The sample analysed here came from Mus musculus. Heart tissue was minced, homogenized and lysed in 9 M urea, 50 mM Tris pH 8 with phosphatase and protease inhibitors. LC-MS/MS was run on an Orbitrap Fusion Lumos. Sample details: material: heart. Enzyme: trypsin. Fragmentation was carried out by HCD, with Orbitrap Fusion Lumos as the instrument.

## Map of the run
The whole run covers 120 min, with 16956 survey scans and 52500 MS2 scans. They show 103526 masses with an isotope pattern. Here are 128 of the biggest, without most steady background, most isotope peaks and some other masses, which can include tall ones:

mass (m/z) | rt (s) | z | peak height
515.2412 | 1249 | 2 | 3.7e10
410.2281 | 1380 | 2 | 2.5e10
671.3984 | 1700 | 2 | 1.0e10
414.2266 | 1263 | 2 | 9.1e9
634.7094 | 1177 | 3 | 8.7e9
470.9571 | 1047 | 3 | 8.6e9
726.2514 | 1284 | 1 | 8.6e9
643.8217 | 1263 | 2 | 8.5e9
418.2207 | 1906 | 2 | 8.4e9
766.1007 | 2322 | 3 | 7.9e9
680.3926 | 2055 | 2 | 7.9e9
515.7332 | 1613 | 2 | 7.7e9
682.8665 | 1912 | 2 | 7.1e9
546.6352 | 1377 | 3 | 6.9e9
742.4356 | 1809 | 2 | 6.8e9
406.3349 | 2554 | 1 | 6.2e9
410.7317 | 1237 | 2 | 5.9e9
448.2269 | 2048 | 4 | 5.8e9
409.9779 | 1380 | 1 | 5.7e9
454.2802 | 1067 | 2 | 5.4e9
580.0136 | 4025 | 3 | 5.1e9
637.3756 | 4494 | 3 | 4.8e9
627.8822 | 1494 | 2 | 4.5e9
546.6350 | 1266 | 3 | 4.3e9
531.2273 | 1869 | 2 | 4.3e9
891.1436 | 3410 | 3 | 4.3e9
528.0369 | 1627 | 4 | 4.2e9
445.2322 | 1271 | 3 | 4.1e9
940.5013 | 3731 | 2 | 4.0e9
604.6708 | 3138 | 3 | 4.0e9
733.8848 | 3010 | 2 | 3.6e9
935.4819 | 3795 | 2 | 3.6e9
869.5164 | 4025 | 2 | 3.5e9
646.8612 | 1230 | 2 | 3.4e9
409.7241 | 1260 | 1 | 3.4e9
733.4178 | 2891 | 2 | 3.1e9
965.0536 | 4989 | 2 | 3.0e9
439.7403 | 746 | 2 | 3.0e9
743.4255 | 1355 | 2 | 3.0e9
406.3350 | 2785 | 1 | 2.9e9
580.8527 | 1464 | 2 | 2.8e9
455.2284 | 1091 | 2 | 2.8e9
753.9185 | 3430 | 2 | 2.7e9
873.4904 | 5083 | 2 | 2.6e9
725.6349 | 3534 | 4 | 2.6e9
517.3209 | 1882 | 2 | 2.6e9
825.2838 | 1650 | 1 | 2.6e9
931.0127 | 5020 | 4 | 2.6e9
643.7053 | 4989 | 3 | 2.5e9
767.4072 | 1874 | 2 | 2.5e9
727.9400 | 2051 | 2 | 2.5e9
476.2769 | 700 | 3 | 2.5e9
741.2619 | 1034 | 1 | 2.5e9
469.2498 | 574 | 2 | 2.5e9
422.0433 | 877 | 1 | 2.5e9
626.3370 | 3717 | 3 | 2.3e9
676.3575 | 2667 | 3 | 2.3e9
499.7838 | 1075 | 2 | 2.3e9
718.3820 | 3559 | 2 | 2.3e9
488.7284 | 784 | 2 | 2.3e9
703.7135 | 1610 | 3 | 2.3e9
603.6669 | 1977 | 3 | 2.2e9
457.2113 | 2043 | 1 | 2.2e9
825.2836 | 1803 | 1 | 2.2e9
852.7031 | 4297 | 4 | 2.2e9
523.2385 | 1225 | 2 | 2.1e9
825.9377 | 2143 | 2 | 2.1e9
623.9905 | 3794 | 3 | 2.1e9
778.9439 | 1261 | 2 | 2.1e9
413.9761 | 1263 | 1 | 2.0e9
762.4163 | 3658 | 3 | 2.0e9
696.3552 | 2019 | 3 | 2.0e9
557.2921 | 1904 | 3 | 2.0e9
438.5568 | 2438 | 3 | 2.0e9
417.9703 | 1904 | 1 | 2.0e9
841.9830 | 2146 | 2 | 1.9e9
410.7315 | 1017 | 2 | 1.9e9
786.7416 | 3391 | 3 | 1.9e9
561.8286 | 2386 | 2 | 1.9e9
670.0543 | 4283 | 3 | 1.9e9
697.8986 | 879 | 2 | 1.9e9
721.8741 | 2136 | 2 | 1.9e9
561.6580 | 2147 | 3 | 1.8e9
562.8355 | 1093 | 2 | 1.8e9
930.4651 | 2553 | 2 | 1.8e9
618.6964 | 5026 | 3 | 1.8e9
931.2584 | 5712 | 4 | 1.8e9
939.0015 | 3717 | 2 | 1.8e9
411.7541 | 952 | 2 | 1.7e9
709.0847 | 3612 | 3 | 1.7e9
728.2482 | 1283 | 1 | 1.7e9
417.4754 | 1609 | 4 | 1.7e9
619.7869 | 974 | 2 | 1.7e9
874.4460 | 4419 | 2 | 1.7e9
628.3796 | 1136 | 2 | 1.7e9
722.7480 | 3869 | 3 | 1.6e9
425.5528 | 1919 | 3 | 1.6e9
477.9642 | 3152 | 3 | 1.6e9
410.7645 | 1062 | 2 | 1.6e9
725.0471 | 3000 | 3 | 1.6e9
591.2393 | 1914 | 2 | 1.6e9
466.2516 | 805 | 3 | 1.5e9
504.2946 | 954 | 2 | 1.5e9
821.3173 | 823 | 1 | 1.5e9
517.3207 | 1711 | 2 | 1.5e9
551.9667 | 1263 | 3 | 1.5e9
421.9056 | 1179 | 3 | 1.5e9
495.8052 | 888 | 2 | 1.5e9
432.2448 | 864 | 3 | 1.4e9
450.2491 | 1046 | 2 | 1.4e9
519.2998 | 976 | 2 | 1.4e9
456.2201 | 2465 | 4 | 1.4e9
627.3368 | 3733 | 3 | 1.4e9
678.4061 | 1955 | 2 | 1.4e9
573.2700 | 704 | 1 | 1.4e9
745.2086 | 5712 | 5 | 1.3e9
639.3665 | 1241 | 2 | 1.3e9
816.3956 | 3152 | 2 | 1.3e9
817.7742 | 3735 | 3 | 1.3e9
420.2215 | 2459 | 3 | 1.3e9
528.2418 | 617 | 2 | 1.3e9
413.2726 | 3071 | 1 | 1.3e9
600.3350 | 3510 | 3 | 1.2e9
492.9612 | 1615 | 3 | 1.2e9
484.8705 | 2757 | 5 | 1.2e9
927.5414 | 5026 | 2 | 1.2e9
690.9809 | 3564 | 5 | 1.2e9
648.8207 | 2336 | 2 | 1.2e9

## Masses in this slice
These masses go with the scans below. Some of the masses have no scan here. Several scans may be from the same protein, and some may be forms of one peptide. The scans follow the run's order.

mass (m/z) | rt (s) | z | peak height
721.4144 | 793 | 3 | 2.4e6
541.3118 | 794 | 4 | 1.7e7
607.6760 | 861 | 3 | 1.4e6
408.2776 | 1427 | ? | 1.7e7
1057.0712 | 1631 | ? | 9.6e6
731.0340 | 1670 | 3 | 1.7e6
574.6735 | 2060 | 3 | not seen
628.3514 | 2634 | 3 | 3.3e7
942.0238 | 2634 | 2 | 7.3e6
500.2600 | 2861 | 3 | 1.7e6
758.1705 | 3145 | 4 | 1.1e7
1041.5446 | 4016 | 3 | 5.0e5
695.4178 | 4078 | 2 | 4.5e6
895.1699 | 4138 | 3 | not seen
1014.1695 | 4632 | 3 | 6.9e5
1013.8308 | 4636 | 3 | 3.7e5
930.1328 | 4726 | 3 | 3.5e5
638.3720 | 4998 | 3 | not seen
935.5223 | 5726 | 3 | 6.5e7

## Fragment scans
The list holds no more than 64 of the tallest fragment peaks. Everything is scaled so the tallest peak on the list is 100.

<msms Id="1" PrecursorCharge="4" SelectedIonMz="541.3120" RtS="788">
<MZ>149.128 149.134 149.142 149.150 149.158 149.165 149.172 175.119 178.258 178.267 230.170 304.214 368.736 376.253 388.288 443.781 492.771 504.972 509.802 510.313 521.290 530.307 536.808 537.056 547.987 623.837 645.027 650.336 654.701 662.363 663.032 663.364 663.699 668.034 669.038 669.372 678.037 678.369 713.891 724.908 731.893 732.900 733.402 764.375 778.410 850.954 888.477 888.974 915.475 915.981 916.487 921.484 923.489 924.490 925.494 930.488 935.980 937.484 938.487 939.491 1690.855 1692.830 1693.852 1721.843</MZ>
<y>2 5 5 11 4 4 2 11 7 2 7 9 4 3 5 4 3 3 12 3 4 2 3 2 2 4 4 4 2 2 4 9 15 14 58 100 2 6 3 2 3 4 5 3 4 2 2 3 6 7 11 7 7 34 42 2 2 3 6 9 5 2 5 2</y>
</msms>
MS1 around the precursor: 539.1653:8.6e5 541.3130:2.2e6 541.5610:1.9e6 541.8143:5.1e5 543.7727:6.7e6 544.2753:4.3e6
Ions assigned: 175.119 is y1, 304.214 is y2++, 368.736 is y3++, 504.972 is y7+++, 547.987 is y8+++, 521.290 is b2, 650.336 is b3, 764.375 is b4, 713.891 is b7++, 778.410 is b8++, 536.808 is p-H2O++++, 537.056 is p-NH3++++
Top candidate: (+304.21)-SEENTK(+304.21)EEK(+304.21)R (highly likely)
Source protein: Hsc70-interacting protein (St13, Q99L47)

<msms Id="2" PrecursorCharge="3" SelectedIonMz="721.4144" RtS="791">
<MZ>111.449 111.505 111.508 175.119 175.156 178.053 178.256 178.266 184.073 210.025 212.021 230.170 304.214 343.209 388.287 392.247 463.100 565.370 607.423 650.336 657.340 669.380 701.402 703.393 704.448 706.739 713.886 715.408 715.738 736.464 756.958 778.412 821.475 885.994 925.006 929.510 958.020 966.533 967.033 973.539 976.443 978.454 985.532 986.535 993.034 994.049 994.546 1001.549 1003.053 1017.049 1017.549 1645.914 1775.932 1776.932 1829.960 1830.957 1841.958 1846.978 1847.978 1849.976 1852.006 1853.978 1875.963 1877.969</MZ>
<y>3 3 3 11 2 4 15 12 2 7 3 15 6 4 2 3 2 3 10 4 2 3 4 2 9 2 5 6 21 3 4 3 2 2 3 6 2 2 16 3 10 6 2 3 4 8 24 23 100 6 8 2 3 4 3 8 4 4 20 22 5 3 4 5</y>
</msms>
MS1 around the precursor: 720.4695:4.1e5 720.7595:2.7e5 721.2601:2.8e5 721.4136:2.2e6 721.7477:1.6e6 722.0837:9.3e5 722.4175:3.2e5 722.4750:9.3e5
Same neutral mass as scan 1, in a different charge state and at about the same time. The peaks in common include scan 1's b3, b7++, b8++, y1 and y2++.
Ions assigned: 175.119 is y1, 607.423 is y2, 304.214 is y2++, 736.464 is y3, 756.958 is y7++, 821.475 is y8++, 885.994 is y9++, 392.247 is b1, 650.336 is b3, 713.886 is b7++, 778.412 is b8++, 994.546 is b9++, 715.408 is p-H2O+++, 715.738 is p-NH3+++
Top candidate: (+304.21)-SEENTK(+304.21)EEK(+304.21)R (almost certain)
Source protein: Hsc70-interacting protein (St13, Q99L47)

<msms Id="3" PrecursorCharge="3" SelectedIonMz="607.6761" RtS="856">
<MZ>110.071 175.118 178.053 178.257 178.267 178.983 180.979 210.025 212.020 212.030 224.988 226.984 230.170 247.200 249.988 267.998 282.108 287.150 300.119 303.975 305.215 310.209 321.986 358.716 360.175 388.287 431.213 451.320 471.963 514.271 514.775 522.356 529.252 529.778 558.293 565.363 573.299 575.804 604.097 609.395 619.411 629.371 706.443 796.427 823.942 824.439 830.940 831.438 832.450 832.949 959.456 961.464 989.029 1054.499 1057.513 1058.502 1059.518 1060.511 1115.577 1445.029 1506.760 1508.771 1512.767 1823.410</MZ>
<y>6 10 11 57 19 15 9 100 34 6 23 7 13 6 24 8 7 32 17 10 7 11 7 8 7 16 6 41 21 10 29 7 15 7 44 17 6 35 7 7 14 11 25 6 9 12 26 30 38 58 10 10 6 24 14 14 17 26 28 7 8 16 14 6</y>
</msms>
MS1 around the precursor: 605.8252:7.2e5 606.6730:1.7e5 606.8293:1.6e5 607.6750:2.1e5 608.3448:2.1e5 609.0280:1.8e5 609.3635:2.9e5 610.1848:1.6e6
Ions assigned: 451.320 is y1, 522.356 is y2, 619.411 is y3, 310.209 is y3++, 706.443 is y4, 1115.577 is b8, 558.293 is b8++, 629.371 is b3-NH3, 305.215 is intact tag
Top candidate: (+304.21)-GRQPGAEDSPAK(+304.21) (more likely than not)
Source protein: Sphingosine-1-phosphate phosphatase 1 (Sgpp1, Q9JI99), if the peptide is right

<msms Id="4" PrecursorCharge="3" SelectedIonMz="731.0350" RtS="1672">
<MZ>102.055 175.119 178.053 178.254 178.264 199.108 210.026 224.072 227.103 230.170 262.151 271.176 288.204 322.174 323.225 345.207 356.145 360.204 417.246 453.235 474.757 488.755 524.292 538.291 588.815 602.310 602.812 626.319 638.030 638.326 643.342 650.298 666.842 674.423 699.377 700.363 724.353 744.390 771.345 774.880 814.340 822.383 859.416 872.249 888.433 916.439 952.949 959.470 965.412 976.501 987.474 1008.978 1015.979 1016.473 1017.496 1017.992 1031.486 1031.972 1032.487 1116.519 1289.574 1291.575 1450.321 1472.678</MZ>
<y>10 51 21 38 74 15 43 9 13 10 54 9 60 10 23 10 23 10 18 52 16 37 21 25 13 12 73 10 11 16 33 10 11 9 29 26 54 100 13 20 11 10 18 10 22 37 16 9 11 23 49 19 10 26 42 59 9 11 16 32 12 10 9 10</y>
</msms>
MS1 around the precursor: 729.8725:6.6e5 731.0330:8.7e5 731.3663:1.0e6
Ions assigned: 175.119 is y1, 288.204 is y2, 417.246 is y3, 643.342 is y5, 322.174 is y5++, 744.390 is y6, 859.416 is y7, 916.439 is y8, 987.474 is y9, 1116.519 is y10, 1472.678 is y14, 360.204 is b3++, 453.235 is b5++, 976.501 is b6, 488.755 is b6++, 538.291 is b7++, 602.812 is b8++, 638.326 is b9++, 666.842 is b10++, 724.353 is b11++, 774.880 is b12++, 271.176 is y2-NH3, 626.319 is y5-NH3, 888.433 is b5-NH3, 959.470 is b6-NH3, 199.108 is int TP, 227.103 is int PE, 356.145 is int PEE, 102.055 is imm E
Top candidate: (+304.21)-REEGEAVEAGDTPEELR (almost certain)
Source protein: Tyrosine-protein phosphatase non-receptor type 23 (Ptpn23, Q6PB44)

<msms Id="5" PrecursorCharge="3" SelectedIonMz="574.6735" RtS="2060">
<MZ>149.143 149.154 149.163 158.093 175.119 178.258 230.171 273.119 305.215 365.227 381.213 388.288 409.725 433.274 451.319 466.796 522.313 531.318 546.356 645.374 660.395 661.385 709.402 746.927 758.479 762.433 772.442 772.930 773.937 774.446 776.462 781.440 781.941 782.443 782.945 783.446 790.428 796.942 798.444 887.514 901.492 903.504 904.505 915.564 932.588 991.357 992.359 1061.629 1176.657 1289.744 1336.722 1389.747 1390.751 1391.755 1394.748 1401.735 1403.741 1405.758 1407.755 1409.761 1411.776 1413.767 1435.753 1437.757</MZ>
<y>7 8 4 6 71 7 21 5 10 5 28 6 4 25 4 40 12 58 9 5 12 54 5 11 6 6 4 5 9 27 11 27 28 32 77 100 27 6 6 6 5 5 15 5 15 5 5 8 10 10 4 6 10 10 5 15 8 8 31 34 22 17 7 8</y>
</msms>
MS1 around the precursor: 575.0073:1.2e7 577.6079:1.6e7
Ions assigned: 175.119 is y1, 932.588 is y5, 466.796 is y5++, 1061.629 is y6, 531.318 is y6++, 1176.657 is y7, 1289.744 is y8, 645.374 is y8++, 433.274 is b1, 546.356 is b2, 661.385 is b3, 790.428 is b4, 660.395 is b6++, 774.446 is b8++, 158.093 is y1-NH3, 273.119 is y2-NH3, 915.564 is y5-NH3, 522.313 is y6-H2O++, 762.433 is a4, 758.479 is int PK(+304.21)LD, 305.215 is intact tag
Top candidate: (+304.21)-QLDEPK(+304.21)LDR (almost certain)
Source protein: Eukaryotic translation initiation factor 4B (Eif4b, Q8BGD9)

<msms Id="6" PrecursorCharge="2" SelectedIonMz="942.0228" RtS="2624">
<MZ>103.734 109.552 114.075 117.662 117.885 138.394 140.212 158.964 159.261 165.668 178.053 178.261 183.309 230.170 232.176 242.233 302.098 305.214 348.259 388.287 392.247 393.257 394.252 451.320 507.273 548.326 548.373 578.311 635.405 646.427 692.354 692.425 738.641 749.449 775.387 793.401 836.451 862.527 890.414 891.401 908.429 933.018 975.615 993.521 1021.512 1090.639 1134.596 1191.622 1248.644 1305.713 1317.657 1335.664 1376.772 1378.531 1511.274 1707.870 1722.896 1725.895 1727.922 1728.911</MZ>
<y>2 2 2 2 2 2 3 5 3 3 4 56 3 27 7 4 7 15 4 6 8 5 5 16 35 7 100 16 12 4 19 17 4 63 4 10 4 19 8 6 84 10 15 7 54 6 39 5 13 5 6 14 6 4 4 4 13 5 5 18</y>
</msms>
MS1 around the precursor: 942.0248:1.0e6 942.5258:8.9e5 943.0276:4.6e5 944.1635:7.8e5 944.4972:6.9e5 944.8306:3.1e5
Ions assigned: 451.320 is y1, 548.373 is y2, 635.405 is y3, 692.425 is y4, 749.449 is y5, 862.527 is y6, 975.615 is y7, 1090.639 is y8, 1376.772 is y11, 392.247 is b1, 507.273 is b2, 578.311 is b3, 692.354 is b4, 793.401 is b5, 908.429 is b6, 1021.512 is b7, 1134.596 is b8, 1191.622 is b9, 1248.644 is b10, 1335.664 is b11, 775.387 is b5-H2O, 890.414 is b6-H2O, 891.401 is b6-NH3, 1317.657 is b11-H2O, 993.521 is a7, 933.018 is p-H2O++, 305.214 is intact tag
Top candidate: (+304.21)-SDANTDLIGGSPK(+304.21) (almost certain)
Source protein: Monocarboxylate transporter 1 (Slc16a1, P53986)

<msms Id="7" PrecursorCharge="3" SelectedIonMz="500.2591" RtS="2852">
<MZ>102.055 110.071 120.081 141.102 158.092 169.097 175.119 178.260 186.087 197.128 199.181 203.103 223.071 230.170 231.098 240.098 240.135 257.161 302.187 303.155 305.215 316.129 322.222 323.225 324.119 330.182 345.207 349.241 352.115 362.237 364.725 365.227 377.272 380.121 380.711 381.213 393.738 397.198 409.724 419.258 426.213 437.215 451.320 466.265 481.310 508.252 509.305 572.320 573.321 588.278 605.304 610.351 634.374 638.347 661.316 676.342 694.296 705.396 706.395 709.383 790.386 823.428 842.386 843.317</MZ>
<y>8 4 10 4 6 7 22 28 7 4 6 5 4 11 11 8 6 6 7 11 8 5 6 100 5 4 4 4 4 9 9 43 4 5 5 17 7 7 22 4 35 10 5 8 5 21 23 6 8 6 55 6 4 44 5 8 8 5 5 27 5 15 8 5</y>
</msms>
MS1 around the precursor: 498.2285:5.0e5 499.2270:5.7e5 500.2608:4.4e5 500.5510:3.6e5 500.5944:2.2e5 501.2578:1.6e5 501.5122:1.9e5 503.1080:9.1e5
Ions assigned: 175.119 is y1, 437.215 is y3, 508.252 is y4, 605.304 is y5, 303.155 is y5++, 676.342 is y6, 790.386 is y7, 362.237 is b1, 509.305 is b2, 638.347 is b3, 709.383 is b4, 823.428 is b5, 158.092 is y1-NH3, 588.278 is y5-NH3, 481.310 is a2, 610.351 is a3, 240.135 is int APA, 102.055 is imm E, 120.081 is imm F, 305.215 is intact tag
Top candidate: (+304.21)-GFEANAPAFDR (almost certain)
Source protein: Synaptojanin-1 (Synj1, Q8CHC4)

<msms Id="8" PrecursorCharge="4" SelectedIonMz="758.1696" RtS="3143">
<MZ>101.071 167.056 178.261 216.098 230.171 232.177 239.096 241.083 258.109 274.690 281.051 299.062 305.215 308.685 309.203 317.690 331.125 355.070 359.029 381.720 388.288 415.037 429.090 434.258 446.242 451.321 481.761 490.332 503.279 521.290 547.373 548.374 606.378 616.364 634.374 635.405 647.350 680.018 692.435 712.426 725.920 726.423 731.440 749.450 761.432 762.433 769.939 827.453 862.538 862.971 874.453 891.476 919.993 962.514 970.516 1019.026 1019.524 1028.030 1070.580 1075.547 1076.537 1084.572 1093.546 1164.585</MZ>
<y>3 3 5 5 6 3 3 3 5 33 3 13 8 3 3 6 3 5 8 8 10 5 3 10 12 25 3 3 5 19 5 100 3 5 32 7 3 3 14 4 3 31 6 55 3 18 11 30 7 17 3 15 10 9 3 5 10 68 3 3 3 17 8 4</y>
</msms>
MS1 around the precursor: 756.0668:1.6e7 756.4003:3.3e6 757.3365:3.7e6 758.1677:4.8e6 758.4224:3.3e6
Against scan 6, this peptide measures about 1146.62 Da heavier. Recurring here: that scan's y1, y2, y3, y5 and y6.
Ions assigned: 451.321 is y1, 548.374 is y2, 274.690 is y2++, 635.405 is y3, 749.450 is y5, 862.538 is y6, 434.258 is b1, 521.290 is b2, 634.374 is b3, 762.433 is b4, 891.476 is b5, 962.514 is b6, 726.423 is b8++, 769.939 is b9++, 827.453 is b10++, 862.971 is b11++, 919.993 is b12++, 970.516 is b13++, 1028.030 is b14++, 1084.572 is b15++, 309.203 is y3-H2O++, 731.440 is y5-H2O, 503.279 is b2-H2O, 616.364 is b3-H2O, 874.453 is b5-NH3, 761.432 is b9-NH3++, 1019.026 is b14-H2O++, 606.378 is a3, 216.098 is int NT, 258.109 is int QE, 331.125 is int NTD, 490.332 is int GK(+304.21), 101.071 is imm Q, 305.215 is intact tag, 1019.524 is b14-H2O++ isotope
Top candidate: (+304.21)-ESLQEAGK(+304.21)SDANTDLIGGSPK(+304.21) (almost certain)
Source protein: Monocarboxylate transporter 1 (Slc16a1, P53986)

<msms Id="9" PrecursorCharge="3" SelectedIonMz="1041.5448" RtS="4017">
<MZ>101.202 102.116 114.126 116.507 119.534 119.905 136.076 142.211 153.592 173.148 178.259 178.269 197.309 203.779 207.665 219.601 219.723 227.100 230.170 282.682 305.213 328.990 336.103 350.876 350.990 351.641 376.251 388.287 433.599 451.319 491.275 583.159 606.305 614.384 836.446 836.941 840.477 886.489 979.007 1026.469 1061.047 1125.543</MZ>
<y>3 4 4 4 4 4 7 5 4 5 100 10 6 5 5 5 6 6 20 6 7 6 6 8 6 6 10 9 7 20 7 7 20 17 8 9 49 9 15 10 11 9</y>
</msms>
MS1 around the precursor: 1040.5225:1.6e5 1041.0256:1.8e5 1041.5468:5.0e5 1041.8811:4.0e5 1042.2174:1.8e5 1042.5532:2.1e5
Ions assigned: 451.319 is y1, 614.384 is y2, 840.477 is y4, 376.251 is b1, 491.275 is b2, 606.305 is b3, 1026.469 is b6, 1125.543 is b7, 836.446 is b9++, 979.007 is b12++, 136.076 is imm Y, 305.213 is intact tag, 836.941 is b9++ isotope
Top candidate: (+304.21)-ADDYEQVK(+304.21)NVADYYPEYK(+304.21) (almost certain)
Source protein: V-type proton ATPase subunit d 1 (Atp6v0d1, P51863)

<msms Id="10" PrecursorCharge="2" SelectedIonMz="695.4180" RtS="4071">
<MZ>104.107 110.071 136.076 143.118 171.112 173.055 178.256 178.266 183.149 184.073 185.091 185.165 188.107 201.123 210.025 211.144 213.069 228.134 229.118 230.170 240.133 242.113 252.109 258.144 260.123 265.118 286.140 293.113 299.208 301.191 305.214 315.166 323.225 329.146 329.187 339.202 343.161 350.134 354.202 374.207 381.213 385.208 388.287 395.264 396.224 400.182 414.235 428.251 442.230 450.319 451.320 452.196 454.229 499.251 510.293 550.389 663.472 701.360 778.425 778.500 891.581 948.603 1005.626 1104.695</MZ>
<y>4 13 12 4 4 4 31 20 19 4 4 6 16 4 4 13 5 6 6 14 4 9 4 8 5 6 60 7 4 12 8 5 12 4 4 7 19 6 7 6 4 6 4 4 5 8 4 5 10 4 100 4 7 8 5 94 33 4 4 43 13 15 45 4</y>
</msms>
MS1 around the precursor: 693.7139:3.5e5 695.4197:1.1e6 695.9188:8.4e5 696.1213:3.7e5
Ions assigned: 451.320 is y1, 550.389 is y2, 663.472 is y3, 778.500 is y4, 891.581 is y5, 948.603 is y6, 1005.626 is y7, 1104.695 is y8, 173.055 is b2, 286.140 is b3, 385.208 is b4, 442.230 is b5, 499.251 is b6, 258.144 is a3, 414.235 is a5, 143.118 is int GL-CO, 171.112 is int GL, 201.123 is int DL-CO, 228.134 is int GGL, 229.118 is int DL, 343.161 is int GGLD, 305.214 is intact tag
Top candidate: GDLVGGLDIVK(+304.21) (almost certain)
Source protein: Glutaredoxin-3 (Glrx3, Q9CQM9)

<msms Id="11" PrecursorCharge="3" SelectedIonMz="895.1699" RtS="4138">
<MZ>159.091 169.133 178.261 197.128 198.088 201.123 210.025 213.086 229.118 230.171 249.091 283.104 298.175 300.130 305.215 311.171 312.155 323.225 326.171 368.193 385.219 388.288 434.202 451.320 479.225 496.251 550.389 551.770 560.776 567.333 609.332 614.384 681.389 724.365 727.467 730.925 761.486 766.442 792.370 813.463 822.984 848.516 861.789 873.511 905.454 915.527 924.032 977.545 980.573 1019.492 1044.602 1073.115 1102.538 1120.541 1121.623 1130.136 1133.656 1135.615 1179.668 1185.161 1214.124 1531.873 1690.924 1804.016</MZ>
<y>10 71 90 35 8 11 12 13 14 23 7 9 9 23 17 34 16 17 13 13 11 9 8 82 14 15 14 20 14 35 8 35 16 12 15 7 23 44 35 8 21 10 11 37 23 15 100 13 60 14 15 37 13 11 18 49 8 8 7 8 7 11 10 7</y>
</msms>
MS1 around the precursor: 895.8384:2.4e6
Ions assigned: 451.320 is y1, 550.389 is y2, 761.486 is y4, 848.516 is y5, 1133.656 is y7, 567.333 is y7++, 681.389 is y9++, 730.925 is y10++, 1531.873 is y11, 766.442 is y11++, 822.984 is y12++, 873.511 is y13++, 924.032 is y14++, 980.573 is y15++, 1044.602 is y16++, 1073.115 is y17++, 1130.136 is y18++, 1179.668 is y19++, 229.118 is b2, 326.171 is b3, 724.365 is b7, 915.527 is y14-NH3++, 1121.623 is y18-NH3++, 201.123 is a2, 298.175 is a3, 169.133 is int PV-CO, 197.128 is int PV, 213.086 is int DP, 300.130 is int NGQ, 311.171 is int PVN, 312.155 is int DPV, 368.193 is int PVNG, 385.219 is int LDR, 496.251 is int PVNGQ, 609.332 is int PVNGQI, 305.215 is intact tag
Top candidate: IDPVNGQITTIAVLDRESPNVK(+304.21) (almost certain)
Source protein: Cadherin-2 (Cdh2, P15116)

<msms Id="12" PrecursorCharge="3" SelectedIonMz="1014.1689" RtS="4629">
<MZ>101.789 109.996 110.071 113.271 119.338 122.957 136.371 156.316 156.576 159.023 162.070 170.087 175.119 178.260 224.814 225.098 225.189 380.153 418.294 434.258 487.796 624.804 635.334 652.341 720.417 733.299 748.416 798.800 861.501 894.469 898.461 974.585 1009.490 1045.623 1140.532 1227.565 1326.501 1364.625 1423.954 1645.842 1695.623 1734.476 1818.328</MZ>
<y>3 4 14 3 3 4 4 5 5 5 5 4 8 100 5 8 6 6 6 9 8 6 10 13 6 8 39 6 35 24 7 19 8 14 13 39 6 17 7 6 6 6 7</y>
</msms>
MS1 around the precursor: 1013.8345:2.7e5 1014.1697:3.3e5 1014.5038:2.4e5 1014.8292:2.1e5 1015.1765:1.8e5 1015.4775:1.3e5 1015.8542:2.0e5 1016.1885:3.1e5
Ions assigned: 175.119 is y1, 652.341 is y6, 894.469 is y8, 1009.490 is y9, 1140.532 is y10, 1227.565 is y11, 1364.625 is y12, 434.258 is b1, 635.334 is b3, 748.416 is b4, 861.501 is b5, 974.585 is b6, 1045.623 is b7, 720.417 is a4, 225.098 is int HS, 110.071 is imm H
Top candidate: (+304.21)-ENSLILAGGDC(+57.02)QLHSMDLETGAFTR picked at isotope +1 (almost certain)
Source protein: THO complex subunit 6 homolog (Thoc6, Q5U4D9)

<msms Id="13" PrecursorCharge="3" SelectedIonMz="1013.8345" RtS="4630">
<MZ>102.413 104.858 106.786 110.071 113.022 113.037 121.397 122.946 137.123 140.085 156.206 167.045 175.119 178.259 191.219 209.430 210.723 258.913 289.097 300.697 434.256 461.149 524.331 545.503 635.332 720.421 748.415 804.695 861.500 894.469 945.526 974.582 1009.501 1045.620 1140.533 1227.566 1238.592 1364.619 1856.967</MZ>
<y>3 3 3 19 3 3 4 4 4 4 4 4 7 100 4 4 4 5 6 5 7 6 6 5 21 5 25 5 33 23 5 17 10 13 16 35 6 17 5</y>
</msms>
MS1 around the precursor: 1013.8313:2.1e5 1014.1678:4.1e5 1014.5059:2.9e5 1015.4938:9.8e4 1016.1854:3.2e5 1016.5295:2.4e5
Ions assigned: 175.119 is y1, 894.469 is y8, 1009.501 is y9, 1140.533 is y10, 1227.566 is y11, 1364.619 is y12, 434.256 is b1, 635.332 is b3, 748.415 is b4, 861.500 is b5, 974.582 is b6, 1045.620 is b7, 720.421 is a4, 289.097 is int C(+57.02)Q, 110.071 is imm H
Top candidate: (+304.21)-ENSLILAGGDC(+57.02)QLHSMDLETGAFTR (almost certain)
Source protein: THO complex subunit 6 homolog (Thoc6, Q5U4D9)

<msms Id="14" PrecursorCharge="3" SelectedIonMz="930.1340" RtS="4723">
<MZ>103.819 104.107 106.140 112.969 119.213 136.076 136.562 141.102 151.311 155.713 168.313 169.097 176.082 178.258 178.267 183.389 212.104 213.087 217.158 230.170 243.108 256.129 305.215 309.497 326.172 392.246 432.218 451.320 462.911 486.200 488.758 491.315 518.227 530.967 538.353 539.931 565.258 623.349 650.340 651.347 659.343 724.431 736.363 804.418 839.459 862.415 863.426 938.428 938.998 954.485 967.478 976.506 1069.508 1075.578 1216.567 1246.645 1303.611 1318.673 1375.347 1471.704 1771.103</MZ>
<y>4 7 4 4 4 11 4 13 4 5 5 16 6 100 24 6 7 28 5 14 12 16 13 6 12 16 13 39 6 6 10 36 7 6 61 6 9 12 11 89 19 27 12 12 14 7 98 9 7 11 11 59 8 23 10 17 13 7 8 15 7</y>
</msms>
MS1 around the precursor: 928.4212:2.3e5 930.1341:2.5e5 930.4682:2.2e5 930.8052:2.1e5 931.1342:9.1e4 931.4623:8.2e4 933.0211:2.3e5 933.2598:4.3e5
Ions assigned: 451.320 is y1, 538.353 is y2, 724.431 is y3, 839.459 is y4, 954.485 is y5, 1069.508 is y6, 1303.611 is y8, 1471.704 is y10, 392.246 is b1, 491.315 is b2, 651.347 is b3, 863.426 is b5, 976.506 is b6, 1075.578 is b7, 1246.645 is b9, 623.349 is a3, 141.102 is int AP-CO, 169.097 is int AP, 213.087 is int PD, 243.108 is int GNA, 256.129 is int PAS, 326.172 is int PDL, 486.200 is int C(+57.02)PDL, 518.227 is int PASFD, 305.215 is intact tag
Top candidate: (+304.21)-SVC(+57.02)PDLVGNAPASFDDDWSK(+304.21) (almost certain)
Source protein: Synaptojanin-1 (Synj1, Q8CHC4)

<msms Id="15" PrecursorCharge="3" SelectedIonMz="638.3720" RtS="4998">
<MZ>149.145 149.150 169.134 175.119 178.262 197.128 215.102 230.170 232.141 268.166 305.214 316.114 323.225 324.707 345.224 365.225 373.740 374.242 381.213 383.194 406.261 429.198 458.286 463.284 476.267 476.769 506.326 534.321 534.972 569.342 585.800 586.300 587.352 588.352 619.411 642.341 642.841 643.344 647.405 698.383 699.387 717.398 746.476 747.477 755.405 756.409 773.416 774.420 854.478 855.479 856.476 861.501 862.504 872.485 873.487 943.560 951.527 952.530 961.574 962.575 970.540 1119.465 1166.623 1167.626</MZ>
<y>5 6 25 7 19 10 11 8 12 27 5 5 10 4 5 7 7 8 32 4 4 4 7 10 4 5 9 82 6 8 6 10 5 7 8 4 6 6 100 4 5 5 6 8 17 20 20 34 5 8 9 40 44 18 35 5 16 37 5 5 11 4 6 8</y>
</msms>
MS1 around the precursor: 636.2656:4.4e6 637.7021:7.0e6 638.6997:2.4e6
Ions assigned: 175.119 is y1, 952.530 is y5, 476.769 is y5++, 1167.626 is y8, 463.284 is b2, 746.476 is b5, 961.574 is b8, 717.398 is y11-NH3++, 943.560 is b8-H2O, 305.214 is intact tag, 962.575 is b8 isotope
Top candidate: (+304.21)-ASIVAASGK(+304.21)EESR (more likely than not)
Source protein: G protein-regulated inducer of neurite outgrowth 3 (Gprin3, Q8BWS5), if the peptide is right

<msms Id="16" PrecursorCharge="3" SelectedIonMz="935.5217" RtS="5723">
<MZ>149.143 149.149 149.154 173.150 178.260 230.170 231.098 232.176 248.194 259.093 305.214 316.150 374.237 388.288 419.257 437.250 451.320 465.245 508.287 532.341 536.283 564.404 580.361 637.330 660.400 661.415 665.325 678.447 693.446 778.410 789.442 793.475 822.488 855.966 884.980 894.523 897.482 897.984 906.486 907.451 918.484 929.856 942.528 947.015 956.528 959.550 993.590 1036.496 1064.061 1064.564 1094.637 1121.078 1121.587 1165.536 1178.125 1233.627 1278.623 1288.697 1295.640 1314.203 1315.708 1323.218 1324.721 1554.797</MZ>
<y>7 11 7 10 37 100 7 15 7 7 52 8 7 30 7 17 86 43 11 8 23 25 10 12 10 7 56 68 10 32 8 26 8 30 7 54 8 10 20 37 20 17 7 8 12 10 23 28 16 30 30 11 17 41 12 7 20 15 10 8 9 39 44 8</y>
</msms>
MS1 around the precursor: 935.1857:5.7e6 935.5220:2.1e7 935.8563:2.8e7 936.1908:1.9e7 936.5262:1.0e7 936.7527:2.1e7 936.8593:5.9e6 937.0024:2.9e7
Ions assigned: nothing assigned
Top candidate: not identified

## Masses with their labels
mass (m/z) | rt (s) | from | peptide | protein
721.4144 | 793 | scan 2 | (+304.21)-SEENTK(+304.21)EEK(+304.21)R | St13
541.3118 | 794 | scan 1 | (+304.21)-SEENTK(+304.21)EEK(+304.21)R | St13
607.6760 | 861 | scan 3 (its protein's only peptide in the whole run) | (+304.21)-GRQPGAEDSPAK(+304.21) (uncertain) | Sgpp1, if the peptide is right (rests on one peptide)
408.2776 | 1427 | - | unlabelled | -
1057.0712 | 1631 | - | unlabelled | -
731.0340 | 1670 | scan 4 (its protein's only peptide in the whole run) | (+304.21)-REEGEAVEAGDTPEELR | Ptpn23 (rests on one peptide)
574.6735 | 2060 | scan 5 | (+304.21)-QLDEPK(+304.21)LDR | Eif4b
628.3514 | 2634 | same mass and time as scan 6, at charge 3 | (+304.21)-SDANTDLIGGSPK(+304.21) | Slc16a1
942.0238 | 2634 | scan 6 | (+304.21)-SDANTDLIGGSPK(+304.21) | Slc16a1
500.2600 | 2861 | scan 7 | (+304.21)-GFEANAPAFDR | Synj1
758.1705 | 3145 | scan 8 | (+304.21)-ESLQEAGK(+304.21)SDANTDLIGGSPK(+304.21) | Slc16a1
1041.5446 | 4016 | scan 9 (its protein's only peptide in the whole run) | (+304.21)-ADDYEQVK(+304.21)NVADYYPEYK(+304.21) | Atp6v0d1 (rests on one peptide)
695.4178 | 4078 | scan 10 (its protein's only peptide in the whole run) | GDLVGGLDIVK(+304.21) | Glrx3 (rests on one peptide)
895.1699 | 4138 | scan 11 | IDPVNGQITTIAVLDRESPNVK(+304.21) | Cdh2
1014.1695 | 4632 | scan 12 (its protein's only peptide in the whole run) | (+304.21)-ENSLILAGGDC(+57.02)QLHSMDLETGAFTR picked at isotope +1 | Thoc6 (rests on one peptide)
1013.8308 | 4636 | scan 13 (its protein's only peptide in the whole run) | (+304.21)-ENSLILAGGDC(+57.02)QLHSMDLETGAFTR | Thoc6 (rests on one peptide)
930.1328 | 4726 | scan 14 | (+304.21)-SVC(+57.02)PDLVGNAPASFDDDWSK(+304.21) | Synj1
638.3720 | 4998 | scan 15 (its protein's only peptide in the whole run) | (+304.21)-ASIVAASGK(+304.21)EESR (uncertain) | Gprin3, if the peptide is right (rests on one peptide)
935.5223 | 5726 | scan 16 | unlabelled | -

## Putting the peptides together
- Scans 6 and 8: 2 peptides of Monocarboxylate transporter 1 (Slc16a1, P53986). These scans cover residues 212-232 of its 493 residues.
- Scans 7 and 14: 2 peptides of Synaptojanin-1 (Synj1, Q8CHC4). These scans cover residues 274-284 and 1504-1523 of its 1574 residues.